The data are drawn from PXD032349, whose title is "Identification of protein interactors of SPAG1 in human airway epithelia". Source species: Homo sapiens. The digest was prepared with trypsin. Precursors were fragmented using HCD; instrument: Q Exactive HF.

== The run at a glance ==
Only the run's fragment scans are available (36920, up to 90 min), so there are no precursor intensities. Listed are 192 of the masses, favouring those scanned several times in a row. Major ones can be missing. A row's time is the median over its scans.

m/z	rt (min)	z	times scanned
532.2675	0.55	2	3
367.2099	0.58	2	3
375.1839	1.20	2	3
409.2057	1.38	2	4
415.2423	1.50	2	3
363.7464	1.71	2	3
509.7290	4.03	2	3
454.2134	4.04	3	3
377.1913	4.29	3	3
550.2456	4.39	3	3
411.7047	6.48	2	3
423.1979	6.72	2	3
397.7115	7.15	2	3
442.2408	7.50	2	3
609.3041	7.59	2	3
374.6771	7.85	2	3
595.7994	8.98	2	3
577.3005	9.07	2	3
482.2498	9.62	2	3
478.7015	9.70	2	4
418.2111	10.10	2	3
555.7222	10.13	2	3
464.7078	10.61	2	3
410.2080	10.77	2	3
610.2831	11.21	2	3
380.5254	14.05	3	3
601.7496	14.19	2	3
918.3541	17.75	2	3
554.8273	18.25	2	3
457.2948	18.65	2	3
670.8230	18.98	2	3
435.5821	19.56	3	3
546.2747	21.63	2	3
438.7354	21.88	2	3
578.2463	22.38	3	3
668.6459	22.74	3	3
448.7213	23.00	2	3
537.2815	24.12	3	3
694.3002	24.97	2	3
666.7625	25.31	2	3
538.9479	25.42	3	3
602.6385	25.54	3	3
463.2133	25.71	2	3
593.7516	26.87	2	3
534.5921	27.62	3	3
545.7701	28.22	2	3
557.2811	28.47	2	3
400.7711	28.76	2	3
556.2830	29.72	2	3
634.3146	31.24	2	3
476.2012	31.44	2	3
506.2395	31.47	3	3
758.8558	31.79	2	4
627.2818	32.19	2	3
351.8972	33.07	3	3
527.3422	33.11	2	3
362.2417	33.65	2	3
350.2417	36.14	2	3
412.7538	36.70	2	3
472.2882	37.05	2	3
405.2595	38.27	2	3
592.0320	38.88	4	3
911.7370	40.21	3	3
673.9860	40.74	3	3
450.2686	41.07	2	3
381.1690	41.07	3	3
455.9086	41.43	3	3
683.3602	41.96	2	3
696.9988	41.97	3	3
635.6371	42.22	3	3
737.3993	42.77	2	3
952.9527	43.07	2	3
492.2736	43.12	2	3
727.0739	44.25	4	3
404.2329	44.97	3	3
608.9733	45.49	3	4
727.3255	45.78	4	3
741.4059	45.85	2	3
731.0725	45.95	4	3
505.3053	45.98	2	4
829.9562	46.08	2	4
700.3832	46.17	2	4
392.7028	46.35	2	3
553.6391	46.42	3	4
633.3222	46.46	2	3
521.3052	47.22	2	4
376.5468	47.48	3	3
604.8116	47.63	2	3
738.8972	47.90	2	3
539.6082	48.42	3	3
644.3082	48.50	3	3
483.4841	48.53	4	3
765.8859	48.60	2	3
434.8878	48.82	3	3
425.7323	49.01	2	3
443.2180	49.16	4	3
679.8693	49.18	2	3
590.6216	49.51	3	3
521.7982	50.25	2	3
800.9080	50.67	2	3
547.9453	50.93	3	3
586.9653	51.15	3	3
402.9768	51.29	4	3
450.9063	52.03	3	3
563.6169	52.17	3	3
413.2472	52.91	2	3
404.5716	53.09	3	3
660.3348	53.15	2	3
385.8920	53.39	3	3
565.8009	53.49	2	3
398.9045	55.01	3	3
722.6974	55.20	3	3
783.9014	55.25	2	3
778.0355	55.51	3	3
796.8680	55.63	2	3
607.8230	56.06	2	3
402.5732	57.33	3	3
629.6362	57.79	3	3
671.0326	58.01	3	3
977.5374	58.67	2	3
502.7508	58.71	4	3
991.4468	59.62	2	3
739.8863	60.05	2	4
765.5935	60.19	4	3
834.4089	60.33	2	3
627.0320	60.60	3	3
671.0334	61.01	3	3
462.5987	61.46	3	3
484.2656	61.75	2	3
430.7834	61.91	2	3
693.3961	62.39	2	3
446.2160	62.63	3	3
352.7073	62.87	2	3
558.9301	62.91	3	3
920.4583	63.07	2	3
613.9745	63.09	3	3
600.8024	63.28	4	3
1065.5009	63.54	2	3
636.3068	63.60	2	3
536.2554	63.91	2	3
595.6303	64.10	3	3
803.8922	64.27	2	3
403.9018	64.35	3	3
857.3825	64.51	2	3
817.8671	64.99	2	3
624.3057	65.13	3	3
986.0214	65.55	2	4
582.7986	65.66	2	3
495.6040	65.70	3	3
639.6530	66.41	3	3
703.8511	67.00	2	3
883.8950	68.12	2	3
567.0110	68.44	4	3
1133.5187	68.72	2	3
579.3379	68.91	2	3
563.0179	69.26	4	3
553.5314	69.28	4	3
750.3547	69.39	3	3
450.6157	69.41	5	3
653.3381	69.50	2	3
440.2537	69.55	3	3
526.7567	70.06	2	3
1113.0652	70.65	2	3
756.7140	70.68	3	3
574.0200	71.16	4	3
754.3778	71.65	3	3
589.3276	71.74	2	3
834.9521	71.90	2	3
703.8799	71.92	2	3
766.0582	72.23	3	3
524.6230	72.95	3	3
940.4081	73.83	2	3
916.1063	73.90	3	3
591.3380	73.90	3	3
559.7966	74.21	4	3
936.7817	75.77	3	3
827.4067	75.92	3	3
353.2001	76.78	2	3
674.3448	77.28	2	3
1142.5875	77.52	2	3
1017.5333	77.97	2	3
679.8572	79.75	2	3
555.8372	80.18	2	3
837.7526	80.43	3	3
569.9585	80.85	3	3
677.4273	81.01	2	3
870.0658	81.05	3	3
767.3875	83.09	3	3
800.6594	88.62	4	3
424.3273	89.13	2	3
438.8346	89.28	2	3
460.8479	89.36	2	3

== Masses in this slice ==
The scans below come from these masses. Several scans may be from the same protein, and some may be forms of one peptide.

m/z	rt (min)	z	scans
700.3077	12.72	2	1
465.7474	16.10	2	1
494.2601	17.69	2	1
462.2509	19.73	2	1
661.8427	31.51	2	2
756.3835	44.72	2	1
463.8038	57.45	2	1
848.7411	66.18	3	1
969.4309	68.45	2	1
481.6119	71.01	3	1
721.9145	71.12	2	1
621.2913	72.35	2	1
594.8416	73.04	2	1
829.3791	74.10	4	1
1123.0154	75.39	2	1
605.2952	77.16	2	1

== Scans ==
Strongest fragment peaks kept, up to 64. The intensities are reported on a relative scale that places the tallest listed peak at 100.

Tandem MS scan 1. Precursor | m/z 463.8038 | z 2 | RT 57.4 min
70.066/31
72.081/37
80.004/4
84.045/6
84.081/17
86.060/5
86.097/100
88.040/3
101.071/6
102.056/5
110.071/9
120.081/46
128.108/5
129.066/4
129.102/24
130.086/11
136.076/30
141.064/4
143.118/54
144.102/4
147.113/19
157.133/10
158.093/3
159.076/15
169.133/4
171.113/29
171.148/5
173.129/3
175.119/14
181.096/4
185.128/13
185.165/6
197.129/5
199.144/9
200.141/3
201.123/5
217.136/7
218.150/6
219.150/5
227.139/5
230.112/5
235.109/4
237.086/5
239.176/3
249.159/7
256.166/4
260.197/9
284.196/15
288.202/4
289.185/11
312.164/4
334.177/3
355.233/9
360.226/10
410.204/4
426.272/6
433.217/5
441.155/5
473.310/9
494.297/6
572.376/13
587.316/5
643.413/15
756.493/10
Interpretation: AVLAVLAAAK (firm)
From: Dynein axonemal heavy chain 5 (DNAH5, Q8TE73)
Ion assignments:
72.081	V immonium
84.081	K-NH3 immonium
86.097	L/I immonium
129.102	y1-H2O
130.086	y1-NH3
143.118	a2
147.113	y1
157.133	int LA-CO
171.113	b2
185.128	int LA
200.141	y2-H2O
201.123	y2-NH3
218.150	y2
256.166	int LAA
284.196	b3
289.185	y3
355.233	b4
360.226	y4
473.310	y5
572.376	y6
643.413	y7
756.493	y8

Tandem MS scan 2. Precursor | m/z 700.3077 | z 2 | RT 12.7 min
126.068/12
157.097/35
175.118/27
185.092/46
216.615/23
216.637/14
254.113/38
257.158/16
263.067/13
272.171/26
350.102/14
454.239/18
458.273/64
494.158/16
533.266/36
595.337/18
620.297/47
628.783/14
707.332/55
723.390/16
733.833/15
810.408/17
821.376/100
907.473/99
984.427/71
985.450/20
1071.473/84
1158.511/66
Interpretation: GSPSSYNSSSSSPR (firm)
From: Epsin-3 (EPN3, Q9H201)
Ion assignments:
157.097	int SP-CO
175.118	y1
185.092	int SP
272.171	y2
533.266	y5
620.297	y6
707.332	y7
821.376	y8
984.427	y9
1071.473	y10
1158.511	y11

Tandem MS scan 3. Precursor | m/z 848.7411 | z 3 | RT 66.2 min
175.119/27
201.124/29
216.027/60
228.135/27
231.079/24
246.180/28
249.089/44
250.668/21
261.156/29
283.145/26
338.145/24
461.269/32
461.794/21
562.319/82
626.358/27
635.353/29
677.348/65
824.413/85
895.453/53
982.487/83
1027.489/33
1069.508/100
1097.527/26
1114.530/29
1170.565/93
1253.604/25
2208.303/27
Interpretation: [Acetyl]-LKDLNSQADSLM[Oxidation]TSSAFDTSQVK (tentative) or LK[Acetyl]DLNSQADSLM[Oxidation]TSSAFDTSQVK (speculative)
From: Spectrin alpha chain, non-erythrocytic 1 (SPTAN1, Q13813), if the peptide is right
Ion assignments for the leading candidate:
201.124	int SL
228.135	int LN
231.079	int M[Oxidation]T-H2O
246.180	y2
249.089	int M[Oxidation]T
461.269	y4
562.319	y5
626.358	b5
677.348	y6
824.413	y7
895.453	y8
982.487	y9
1027.489	b9
1069.508	y10
1097.527	b10-NH3
1114.530	b10
1170.565	y11
1253.604	y12-CH4SO

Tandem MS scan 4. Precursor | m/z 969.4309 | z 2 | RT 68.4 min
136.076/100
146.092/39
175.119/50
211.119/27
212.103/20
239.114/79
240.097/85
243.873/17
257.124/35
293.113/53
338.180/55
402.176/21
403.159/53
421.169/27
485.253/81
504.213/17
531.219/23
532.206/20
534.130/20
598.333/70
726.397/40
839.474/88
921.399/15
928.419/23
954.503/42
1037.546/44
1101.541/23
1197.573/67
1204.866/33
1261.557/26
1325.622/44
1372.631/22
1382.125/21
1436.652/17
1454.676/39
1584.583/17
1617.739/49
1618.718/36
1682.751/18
Interpretation: QQYEQC[Carbamidomethyl]M[Oxidation]DLQLFYR (firm)
From: Spectrin alpha chain, non-erythrocytic 1 (SPTAN1, Q13813)
Ion assignments:
136.076	Y immonium
175.119	y1
239.114	b2-H2O
240.097	b2-NH3
257.124	b2
293.113	int YE
338.180	y2
402.176	b3-H2O
403.159	b3-NH3
421.169	int QYE
485.253	y3
504.213	int M[Oxidation]DLQ
531.219	b4-H2O
532.206	b4-NH3
598.333	y4
726.397	y5
839.474	y6
954.503	y7
1037.546	y8-CH4SO
1101.541	y8
1197.573	y9-CH4SO
1261.557	y9
1325.622	y10-CH4SO
1454.676	y11-CH4SO
1617.739	y12-CH4SO

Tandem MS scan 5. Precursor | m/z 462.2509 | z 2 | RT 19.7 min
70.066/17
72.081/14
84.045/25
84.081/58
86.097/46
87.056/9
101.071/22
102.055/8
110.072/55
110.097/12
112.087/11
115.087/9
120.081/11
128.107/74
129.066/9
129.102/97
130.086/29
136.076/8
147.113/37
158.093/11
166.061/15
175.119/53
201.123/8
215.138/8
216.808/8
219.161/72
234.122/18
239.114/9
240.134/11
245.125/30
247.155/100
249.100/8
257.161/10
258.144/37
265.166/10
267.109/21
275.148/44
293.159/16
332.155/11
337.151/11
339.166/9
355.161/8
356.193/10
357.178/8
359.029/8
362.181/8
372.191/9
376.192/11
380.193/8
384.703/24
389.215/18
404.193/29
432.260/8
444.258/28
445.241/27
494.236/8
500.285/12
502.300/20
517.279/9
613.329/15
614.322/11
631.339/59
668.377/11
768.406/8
Interpretation: [Acetyl]-LHELNQK (good)
From: Spectrin alpha chain, non-erythrocytic 1 (SPTAN1, Q13813)
Ion assignments:
84.045	E-H2O immonium
84.081	K-NH3 immonium
86.097	L/I immonium
87.056	N immonium
101.071	Q immonium
102.055	E immonium
110.072	H immonium
128.107	a1
129.102	y1-H2O
130.086	y1-NH3
147.113	y1
257.161	y2-H2O
258.144	y2-NH3
265.166	a2
275.148	b2-H2O
293.159	b2
339.166	int ELN-H2O
356.193	int LNQ
357.178	int ELN
372.191	y3-NH3
376.192	y6-NH3++
380.193	b6-H2O++
384.703	y6++
389.215	y3
404.193	b3-H2O
494.236	int HELN
502.300	y4
517.279	b4-H2O
613.329	y5-H2O
614.322	y5-NH3
631.339	y5
768.406	y6

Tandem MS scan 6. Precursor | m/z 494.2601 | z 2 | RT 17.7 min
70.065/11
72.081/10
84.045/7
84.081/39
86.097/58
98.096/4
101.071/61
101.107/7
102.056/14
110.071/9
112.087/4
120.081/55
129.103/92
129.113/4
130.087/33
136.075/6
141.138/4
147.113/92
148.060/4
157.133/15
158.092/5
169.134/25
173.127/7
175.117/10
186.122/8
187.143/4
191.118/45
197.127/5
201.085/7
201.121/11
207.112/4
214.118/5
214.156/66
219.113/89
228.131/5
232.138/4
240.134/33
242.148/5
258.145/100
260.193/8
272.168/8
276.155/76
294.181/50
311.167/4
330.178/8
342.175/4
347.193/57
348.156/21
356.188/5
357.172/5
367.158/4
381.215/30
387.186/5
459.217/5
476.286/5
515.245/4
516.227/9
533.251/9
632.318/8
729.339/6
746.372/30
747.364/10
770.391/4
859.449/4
Interpretation: [Carbamidomethyl]-AINVQEEK (good)
From: Spectrin alpha chain, non-erythrocytic 1 (SPTAN1, Q13813)
Ion assignments:
72.081	V immonium
84.045	E-H2O immonium
84.081	K-NH3 immonium
86.097	L/I immonium
101.071	a1
101.107	K immonium
102.056	E immonium
129.103	y1-H2O
130.087	y1-NH3
147.113	y1
186.122	int NV-CO
214.118	int NV
214.156	a2
228.131	int IN
242.148	b2
258.145	y2-H2O
276.155	y2
342.175	int NVQ
356.188	b3
357.172	int VQE
387.186	y3-H2O
515.245	y4-H2O
516.227	y4-NH3
533.251	y4
632.318	y5
729.339	y6-NH3
746.372	y6
859.449	y7

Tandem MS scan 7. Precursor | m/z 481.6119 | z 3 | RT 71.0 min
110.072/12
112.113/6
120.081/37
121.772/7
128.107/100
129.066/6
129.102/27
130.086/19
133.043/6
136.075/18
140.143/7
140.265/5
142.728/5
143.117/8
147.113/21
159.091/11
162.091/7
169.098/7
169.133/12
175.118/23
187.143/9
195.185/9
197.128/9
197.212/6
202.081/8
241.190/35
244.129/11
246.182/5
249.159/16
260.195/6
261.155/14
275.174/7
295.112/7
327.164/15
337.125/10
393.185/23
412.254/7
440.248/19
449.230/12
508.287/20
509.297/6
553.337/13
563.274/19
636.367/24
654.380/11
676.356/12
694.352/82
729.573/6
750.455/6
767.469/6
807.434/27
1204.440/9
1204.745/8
Interpretation: [Delta:H(2)C(2)]-KGDILTLLNSTNK (fair)
From: Spectrin alpha chain, non-erythrocytic 1 (SPTAN1, Q13813), if the peptide is right
Ion assignments:
129.102	y1-H2O
130.086	y1-NH3
147.113	y1
244.129	y2-NH3
261.155	y2
327.164	b3
412.254	a4
440.248	b4
449.230	y4
553.337	b5
563.274	y5
636.367	b6-H2O
654.380	b6
676.356	y6
767.469	b7

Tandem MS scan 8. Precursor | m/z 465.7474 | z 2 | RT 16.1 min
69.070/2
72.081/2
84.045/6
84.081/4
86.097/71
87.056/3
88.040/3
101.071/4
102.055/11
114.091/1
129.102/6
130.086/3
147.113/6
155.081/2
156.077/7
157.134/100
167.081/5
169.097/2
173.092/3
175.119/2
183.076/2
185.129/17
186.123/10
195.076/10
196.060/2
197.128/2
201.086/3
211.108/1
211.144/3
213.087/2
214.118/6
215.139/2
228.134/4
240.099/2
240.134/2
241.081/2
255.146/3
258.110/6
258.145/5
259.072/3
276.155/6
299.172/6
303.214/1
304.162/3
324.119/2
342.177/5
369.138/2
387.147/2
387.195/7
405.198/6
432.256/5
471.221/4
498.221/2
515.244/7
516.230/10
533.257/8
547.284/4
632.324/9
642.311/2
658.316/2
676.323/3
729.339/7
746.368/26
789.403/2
Against scan 6, this peptide measures about 57.03 Da lighter. Recurring here: scan 6's y1, y2, y4, y5 and y6. Moved by the same mass: that scan's b2 to 185.129.
Interpretation: AINVQEEK (firm)
From: Spectrin alpha chain, non-erythrocytic 1 (SPTAN1, Q13813)
Ion assignments:
72.081	V immonium
84.045	E-H2O immonium
84.081	K-NH3 immonium
86.097	L/I immonium
87.056	N immonium
101.071	Q immonium
102.055	E immonium
129.102	y1-H2O
130.086	y1-NH3
147.113	y1
157.134	a2
185.129	b2
186.123	int NV-CO
214.118	int NV
228.134	int IN
240.099	int QE-H2O
258.110	int QE
258.145	y2-H2O
276.155	y2
299.172	b3
342.177	int NVQ
405.198	y3
471.221	int NVQE
515.244	y4-H2O
516.230	y4-NH3
533.257	y4
632.324	y5
729.339	y6-NH3
746.368	y6

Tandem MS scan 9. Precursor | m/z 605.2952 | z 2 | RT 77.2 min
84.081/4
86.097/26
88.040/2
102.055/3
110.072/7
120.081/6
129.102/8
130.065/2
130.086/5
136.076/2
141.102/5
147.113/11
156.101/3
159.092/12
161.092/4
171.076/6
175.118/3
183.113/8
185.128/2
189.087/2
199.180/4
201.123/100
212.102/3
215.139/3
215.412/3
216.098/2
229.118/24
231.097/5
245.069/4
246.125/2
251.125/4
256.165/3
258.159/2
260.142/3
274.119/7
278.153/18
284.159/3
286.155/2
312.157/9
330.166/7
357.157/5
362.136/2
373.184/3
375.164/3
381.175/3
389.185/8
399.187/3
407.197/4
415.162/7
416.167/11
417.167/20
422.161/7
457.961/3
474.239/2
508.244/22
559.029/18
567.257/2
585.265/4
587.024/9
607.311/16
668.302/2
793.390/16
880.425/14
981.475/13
Interpretation: DLTSWVTEMK (firm)
From: Spectrin alpha chain, non-erythrocytic 1 (SPTAN1, Q13813)
Ion assignments:
84.081	K-NH3 immonium
86.097	L/I immonium
88.040	a1
102.055	E immonium
129.102	y1-H2O
130.086	y1-NH3
147.113	y1
159.092	W immonium
161.092	int TS-CO
171.076	int TS-H2O
189.087	int TS
201.123	a2
215.139	int LT
229.118	b2
231.097	int TE
246.125	int SW-CO
258.159	int WV-CO
260.142	y2-H2O
274.119	int SW
278.153	y2
286.155	int WV
312.157	b3-H2O
330.166	b3
357.157	int TSW-H2O
362.136	int TEM
375.164	int TSW
389.185	y3-H2O
399.187	b4-H2O
407.197	y3
474.239	int TSWV
508.244	y4
585.265	b5-H2O
607.311	y5
793.390	y6
880.425	y7
981.475	y8

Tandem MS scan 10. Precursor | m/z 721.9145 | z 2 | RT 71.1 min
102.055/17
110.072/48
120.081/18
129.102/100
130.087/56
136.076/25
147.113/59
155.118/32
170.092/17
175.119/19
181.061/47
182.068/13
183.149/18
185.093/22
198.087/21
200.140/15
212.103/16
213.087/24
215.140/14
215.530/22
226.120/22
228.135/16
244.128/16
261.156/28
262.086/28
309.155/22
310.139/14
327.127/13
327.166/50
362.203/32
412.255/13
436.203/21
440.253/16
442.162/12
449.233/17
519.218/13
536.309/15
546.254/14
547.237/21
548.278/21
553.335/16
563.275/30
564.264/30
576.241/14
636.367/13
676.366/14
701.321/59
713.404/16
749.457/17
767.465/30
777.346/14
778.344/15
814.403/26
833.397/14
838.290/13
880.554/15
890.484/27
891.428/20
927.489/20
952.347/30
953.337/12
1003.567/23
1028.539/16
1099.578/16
Interpretation: [Delta:H(2)C(2)]-KGDILTLLNSTNK (good)
From: Spectrin alpha chain, non-erythrocytic 1 (SPTAN1, Q13813)
Ion assignments:
129.102	y1-H2O
130.087	y1-NH3
147.113	y1
155.118	b1
244.128	y2-NH3
261.156	y2
309.155	b3-H2O
310.139	b3-NH3
327.166	b3
362.203	y3
412.255	a4
440.253	b4
449.233	y4
536.309	b5-NH3
546.254	y5-NH3
553.335	b5
563.275	y5
636.367	b6-H2O
676.366	y6
713.404	parent-NH3++
749.457	b7-H2O
767.465	b7
880.554	b8
890.484	y8
1003.567	y9

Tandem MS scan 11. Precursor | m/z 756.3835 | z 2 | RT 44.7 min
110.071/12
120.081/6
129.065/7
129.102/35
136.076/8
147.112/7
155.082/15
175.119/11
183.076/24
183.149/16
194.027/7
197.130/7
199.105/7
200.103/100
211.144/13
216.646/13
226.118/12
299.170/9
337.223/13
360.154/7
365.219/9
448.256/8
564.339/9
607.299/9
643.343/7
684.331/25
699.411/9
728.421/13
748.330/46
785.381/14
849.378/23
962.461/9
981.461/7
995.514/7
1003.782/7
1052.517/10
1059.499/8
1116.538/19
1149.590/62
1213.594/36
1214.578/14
Interpretation: AQVPGPLTPEM[Oxidation]EAR (firm)
From: tRNA endonuclease ANKZF1 (ANKZF1, Q9H8Y5)
Ion assignments:
155.082	int PG
175.119	y1
183.076	b2-NH3
183.149	int PL-CO
197.130	int VP
200.103	b2
211.144	int PL
299.170	b3
365.219	int PGPL
607.299	y11++
684.331	y6-CH4SO
748.330	y6
785.381	y7-CH4SO
849.378	y7
962.461	y8
995.514	y9-CH4SO
1116.538	y10
1149.590	y11-CH4SO
1213.594	y11

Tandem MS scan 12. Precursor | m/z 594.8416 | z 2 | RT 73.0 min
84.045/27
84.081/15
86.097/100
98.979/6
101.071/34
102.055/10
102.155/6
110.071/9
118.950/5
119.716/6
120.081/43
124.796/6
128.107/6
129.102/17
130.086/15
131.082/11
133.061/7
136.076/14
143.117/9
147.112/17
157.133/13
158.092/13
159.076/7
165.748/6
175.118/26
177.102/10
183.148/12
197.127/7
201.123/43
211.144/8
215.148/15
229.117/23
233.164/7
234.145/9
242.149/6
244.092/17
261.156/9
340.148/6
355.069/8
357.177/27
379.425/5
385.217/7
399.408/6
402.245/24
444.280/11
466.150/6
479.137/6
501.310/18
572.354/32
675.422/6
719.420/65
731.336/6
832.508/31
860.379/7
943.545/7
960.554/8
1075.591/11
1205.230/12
Interpretation: IDQLFAVGGLR (firm)
From: Dynein axonemal heavy chain 5 (DNAH5, Q8TE73)
Ion assignments:
84.045	Q-NH3 immonium
86.097	L/I immonium
101.071	Q immonium
120.081	F immonium
158.092	y1-NH3
175.118	y1
201.123	a2
229.117	b2
242.149	int QL
244.092	int DQ
340.148	b3-NH3
357.177	b3
385.217	y4-NH3
402.245	y4
501.310	y5
572.354	y6
719.420	y7
832.508	y8
943.545	y9-NH3
960.554	y9
1075.591	y10

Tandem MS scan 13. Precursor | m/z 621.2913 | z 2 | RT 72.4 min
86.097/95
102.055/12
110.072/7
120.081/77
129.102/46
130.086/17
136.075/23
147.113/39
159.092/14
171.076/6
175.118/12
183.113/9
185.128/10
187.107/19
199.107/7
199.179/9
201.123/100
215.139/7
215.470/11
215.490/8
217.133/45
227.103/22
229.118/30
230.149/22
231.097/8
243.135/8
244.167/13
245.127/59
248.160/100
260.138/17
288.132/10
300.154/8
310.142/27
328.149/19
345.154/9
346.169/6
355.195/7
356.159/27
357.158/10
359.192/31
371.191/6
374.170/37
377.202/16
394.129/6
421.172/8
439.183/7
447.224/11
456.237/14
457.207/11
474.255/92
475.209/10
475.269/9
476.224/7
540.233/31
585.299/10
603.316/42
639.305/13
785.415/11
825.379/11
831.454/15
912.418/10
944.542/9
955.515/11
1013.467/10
Relative to scan 9, this peptide measures about 31.99 Da heavier. The peaks in common include that scan's b2 and y1. Shifted by that mass: that scan's y2 to 310.142, y3 to 439.183, y4 to 540.233, y5 to 639.305, y6 to 825.379.
Interpretation: DLTSWVTEM[Dioxidation]K (good)
From: Spectrin alpha chain, non-erythrocytic 1 (SPTAN1, Q13813)
Ion assignments:
86.097	L/I immonium
102.055	E immonium
129.102	y1-H2O
130.086	y1-NH3
147.113	y1
159.092	W immonium
201.123	a2
229.118	b2
310.142	y2
394.129	int TEM[Dioxidation]
421.172	y3-H2O
439.183	y3
540.233	y4
639.305	y5
825.379	y6
912.418	y7
1013.467	y8

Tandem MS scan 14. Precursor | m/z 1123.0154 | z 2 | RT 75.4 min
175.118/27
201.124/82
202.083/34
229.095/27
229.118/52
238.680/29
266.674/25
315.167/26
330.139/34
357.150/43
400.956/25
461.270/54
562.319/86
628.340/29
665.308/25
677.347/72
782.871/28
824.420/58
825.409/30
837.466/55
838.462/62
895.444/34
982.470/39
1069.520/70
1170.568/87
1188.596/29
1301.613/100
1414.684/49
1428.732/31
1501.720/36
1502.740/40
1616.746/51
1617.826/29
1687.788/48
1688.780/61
Interpretation: DLNSQADSLMTSSAFDTSQVK (firm)
From: Spectrin alpha chain, non-erythrocytic 1 (SPTAN1, Q13813)
Ion assignments:
201.124	a2
202.083	int NS
229.118	b2
315.167	a3
330.139	int NSQ
461.270	y4
562.319	y5
677.347	y6
824.420	y7
895.444	y8
982.470	y9
1069.520	y10
1170.568	y11
1301.613	y12
1414.684	y13
1501.720	y14
1616.746	y15
1687.788	y16
1688.780	y16 M+1

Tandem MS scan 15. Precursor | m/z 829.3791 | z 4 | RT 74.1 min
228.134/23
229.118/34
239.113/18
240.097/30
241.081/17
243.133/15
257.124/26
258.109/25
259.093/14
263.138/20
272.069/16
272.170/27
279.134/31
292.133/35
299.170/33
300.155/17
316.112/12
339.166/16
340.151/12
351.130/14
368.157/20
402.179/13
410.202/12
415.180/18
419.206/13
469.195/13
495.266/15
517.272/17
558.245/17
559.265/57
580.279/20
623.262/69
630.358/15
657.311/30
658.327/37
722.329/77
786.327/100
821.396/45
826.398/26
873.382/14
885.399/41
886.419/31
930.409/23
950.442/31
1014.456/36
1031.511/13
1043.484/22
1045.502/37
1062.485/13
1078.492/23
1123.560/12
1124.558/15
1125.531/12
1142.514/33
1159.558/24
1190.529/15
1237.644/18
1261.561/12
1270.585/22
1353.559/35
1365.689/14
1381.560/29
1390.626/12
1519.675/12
Interpretation: VAEDLESEGLM[Oxidation]AEEVQAVQQQEVYGM[Dioxidation]MPR (tentative) or VAEDLESEGLM[Oxidation]AEEVQAVQQQEVYGMM[Dioxidation]PR (tentative)
From: Spectrin alpha chain, non-erythrocytic 1 (SPTAN1, Q13813)
Ion assignments for the leading candidate:
272.170	y2
299.170	int VQA
300.155	b3
316.112	int AED
415.180	b4
623.262	y5
657.311	b6
786.327	y6
873.382	b8
885.399	y7
930.409	b9
1014.456	y8
1043.484	b10
1142.514	y9
1190.529	b11
1261.561	b12
1381.560	y11-NH3
1390.626	b13
1519.675	b14

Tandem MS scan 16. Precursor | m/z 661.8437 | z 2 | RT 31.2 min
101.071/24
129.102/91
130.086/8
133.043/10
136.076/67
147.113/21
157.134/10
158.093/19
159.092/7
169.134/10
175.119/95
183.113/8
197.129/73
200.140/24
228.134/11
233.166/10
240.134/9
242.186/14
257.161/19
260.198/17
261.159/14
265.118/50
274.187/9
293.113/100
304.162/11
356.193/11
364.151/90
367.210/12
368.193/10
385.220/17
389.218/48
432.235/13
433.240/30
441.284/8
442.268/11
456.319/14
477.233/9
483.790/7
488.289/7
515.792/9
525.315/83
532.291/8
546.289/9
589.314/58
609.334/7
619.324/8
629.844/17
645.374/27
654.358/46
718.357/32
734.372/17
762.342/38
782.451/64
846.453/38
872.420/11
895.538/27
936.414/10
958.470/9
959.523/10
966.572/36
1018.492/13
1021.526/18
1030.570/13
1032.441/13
Interpretation: YEALKEPM[Oxidation]VAR (firm)
From: Spectrin alpha chain, non-erythrocytic 1 (SPTAN1, Q13813)
Ion assignments:
136.076	Y immonium
158.093	y1-NH3
175.119	y1
265.118	a2
293.113	b2
364.151	b3
442.268	int EALK
477.233	b4
483.790	y9-CH4SO++
515.792	y9++
525.315	y5-CH4SO
589.314	y5
629.844	parent-CH4SO++
654.358	y6-CH4SO
718.357	y6
734.372	b6
782.451	y7-CH4SO
846.453	y7
895.538	y8-CH4SO
966.572	y9-CH4SO
1030.570	y9

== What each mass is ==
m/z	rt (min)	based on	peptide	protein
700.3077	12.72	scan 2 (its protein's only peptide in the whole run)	GSPSSYNSSSSSPR	EPN3 (rests on one peptide)
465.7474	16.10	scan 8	AINVQEEK	SPTAN1
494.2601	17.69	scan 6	[Carbamidomethyl]-AINVQEEK	SPTAN1
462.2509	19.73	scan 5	[Acetyl]-LHELNQK	SPTAN1
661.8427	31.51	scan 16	YEALKEPM[Oxidation]VAR	SPTAN1
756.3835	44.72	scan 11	AQVPGPLTPEM[Oxidation]EAR	ANKZF1
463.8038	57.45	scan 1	AVLAVLAAAK	DNAH5
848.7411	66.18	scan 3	[Acetyl]-LKDLNSQADSLM[Oxidation]TSSAFDTSQVK (uncertain)	SPTAN1, if the peptide is right
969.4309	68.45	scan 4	QQYEQC[Carbamidomethyl]M[Oxidation]DLQLFYR	SPTAN1
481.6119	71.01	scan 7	[Delta:H(2)C(2)]-KGDILTLLNSTNK (uncertain)	SPTAN1, if the peptide is right
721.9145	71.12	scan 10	[Delta:H(2)C(2)]-KGDILTLLNSTNK	SPTAN1
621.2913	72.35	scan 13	DLTSWVTEM[Dioxidation]K	SPTAN1
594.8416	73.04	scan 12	IDQLFAVGGLR	DNAH5
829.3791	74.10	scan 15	VAEDLESEGLM[Oxidation]AEEVQAVQQQEVYGM[Dioxidation]MPR (site uncertain)	SPTAN1
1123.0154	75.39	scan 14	DLNSQADSLMTSSAFDTSQVK	SPTAN1
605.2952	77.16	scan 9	DLTSWVTEMK	SPTAN1

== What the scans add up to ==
- Scans 1 and 12: 2 peptides of Dynein axonemal heavy chain 5 (DNAH5, Q8TE73). These scans cover residues 68-78 and 311-320 of its 4624 residues.
- Scans 4, 5, 6, 8, 9, 10, 13, 14, 15 and 16: 8 peptides of Spectrin alpha chain, non-erythrocytic 1 (SPTAN1, Q13813). These scans cover residues 372-381, 461-474, 766-776, 865-871, 990-1002, 1153-1181, 1493-1500 and 1716-1736 of its 2472 residues. Scans 3 and 7 may belong here too.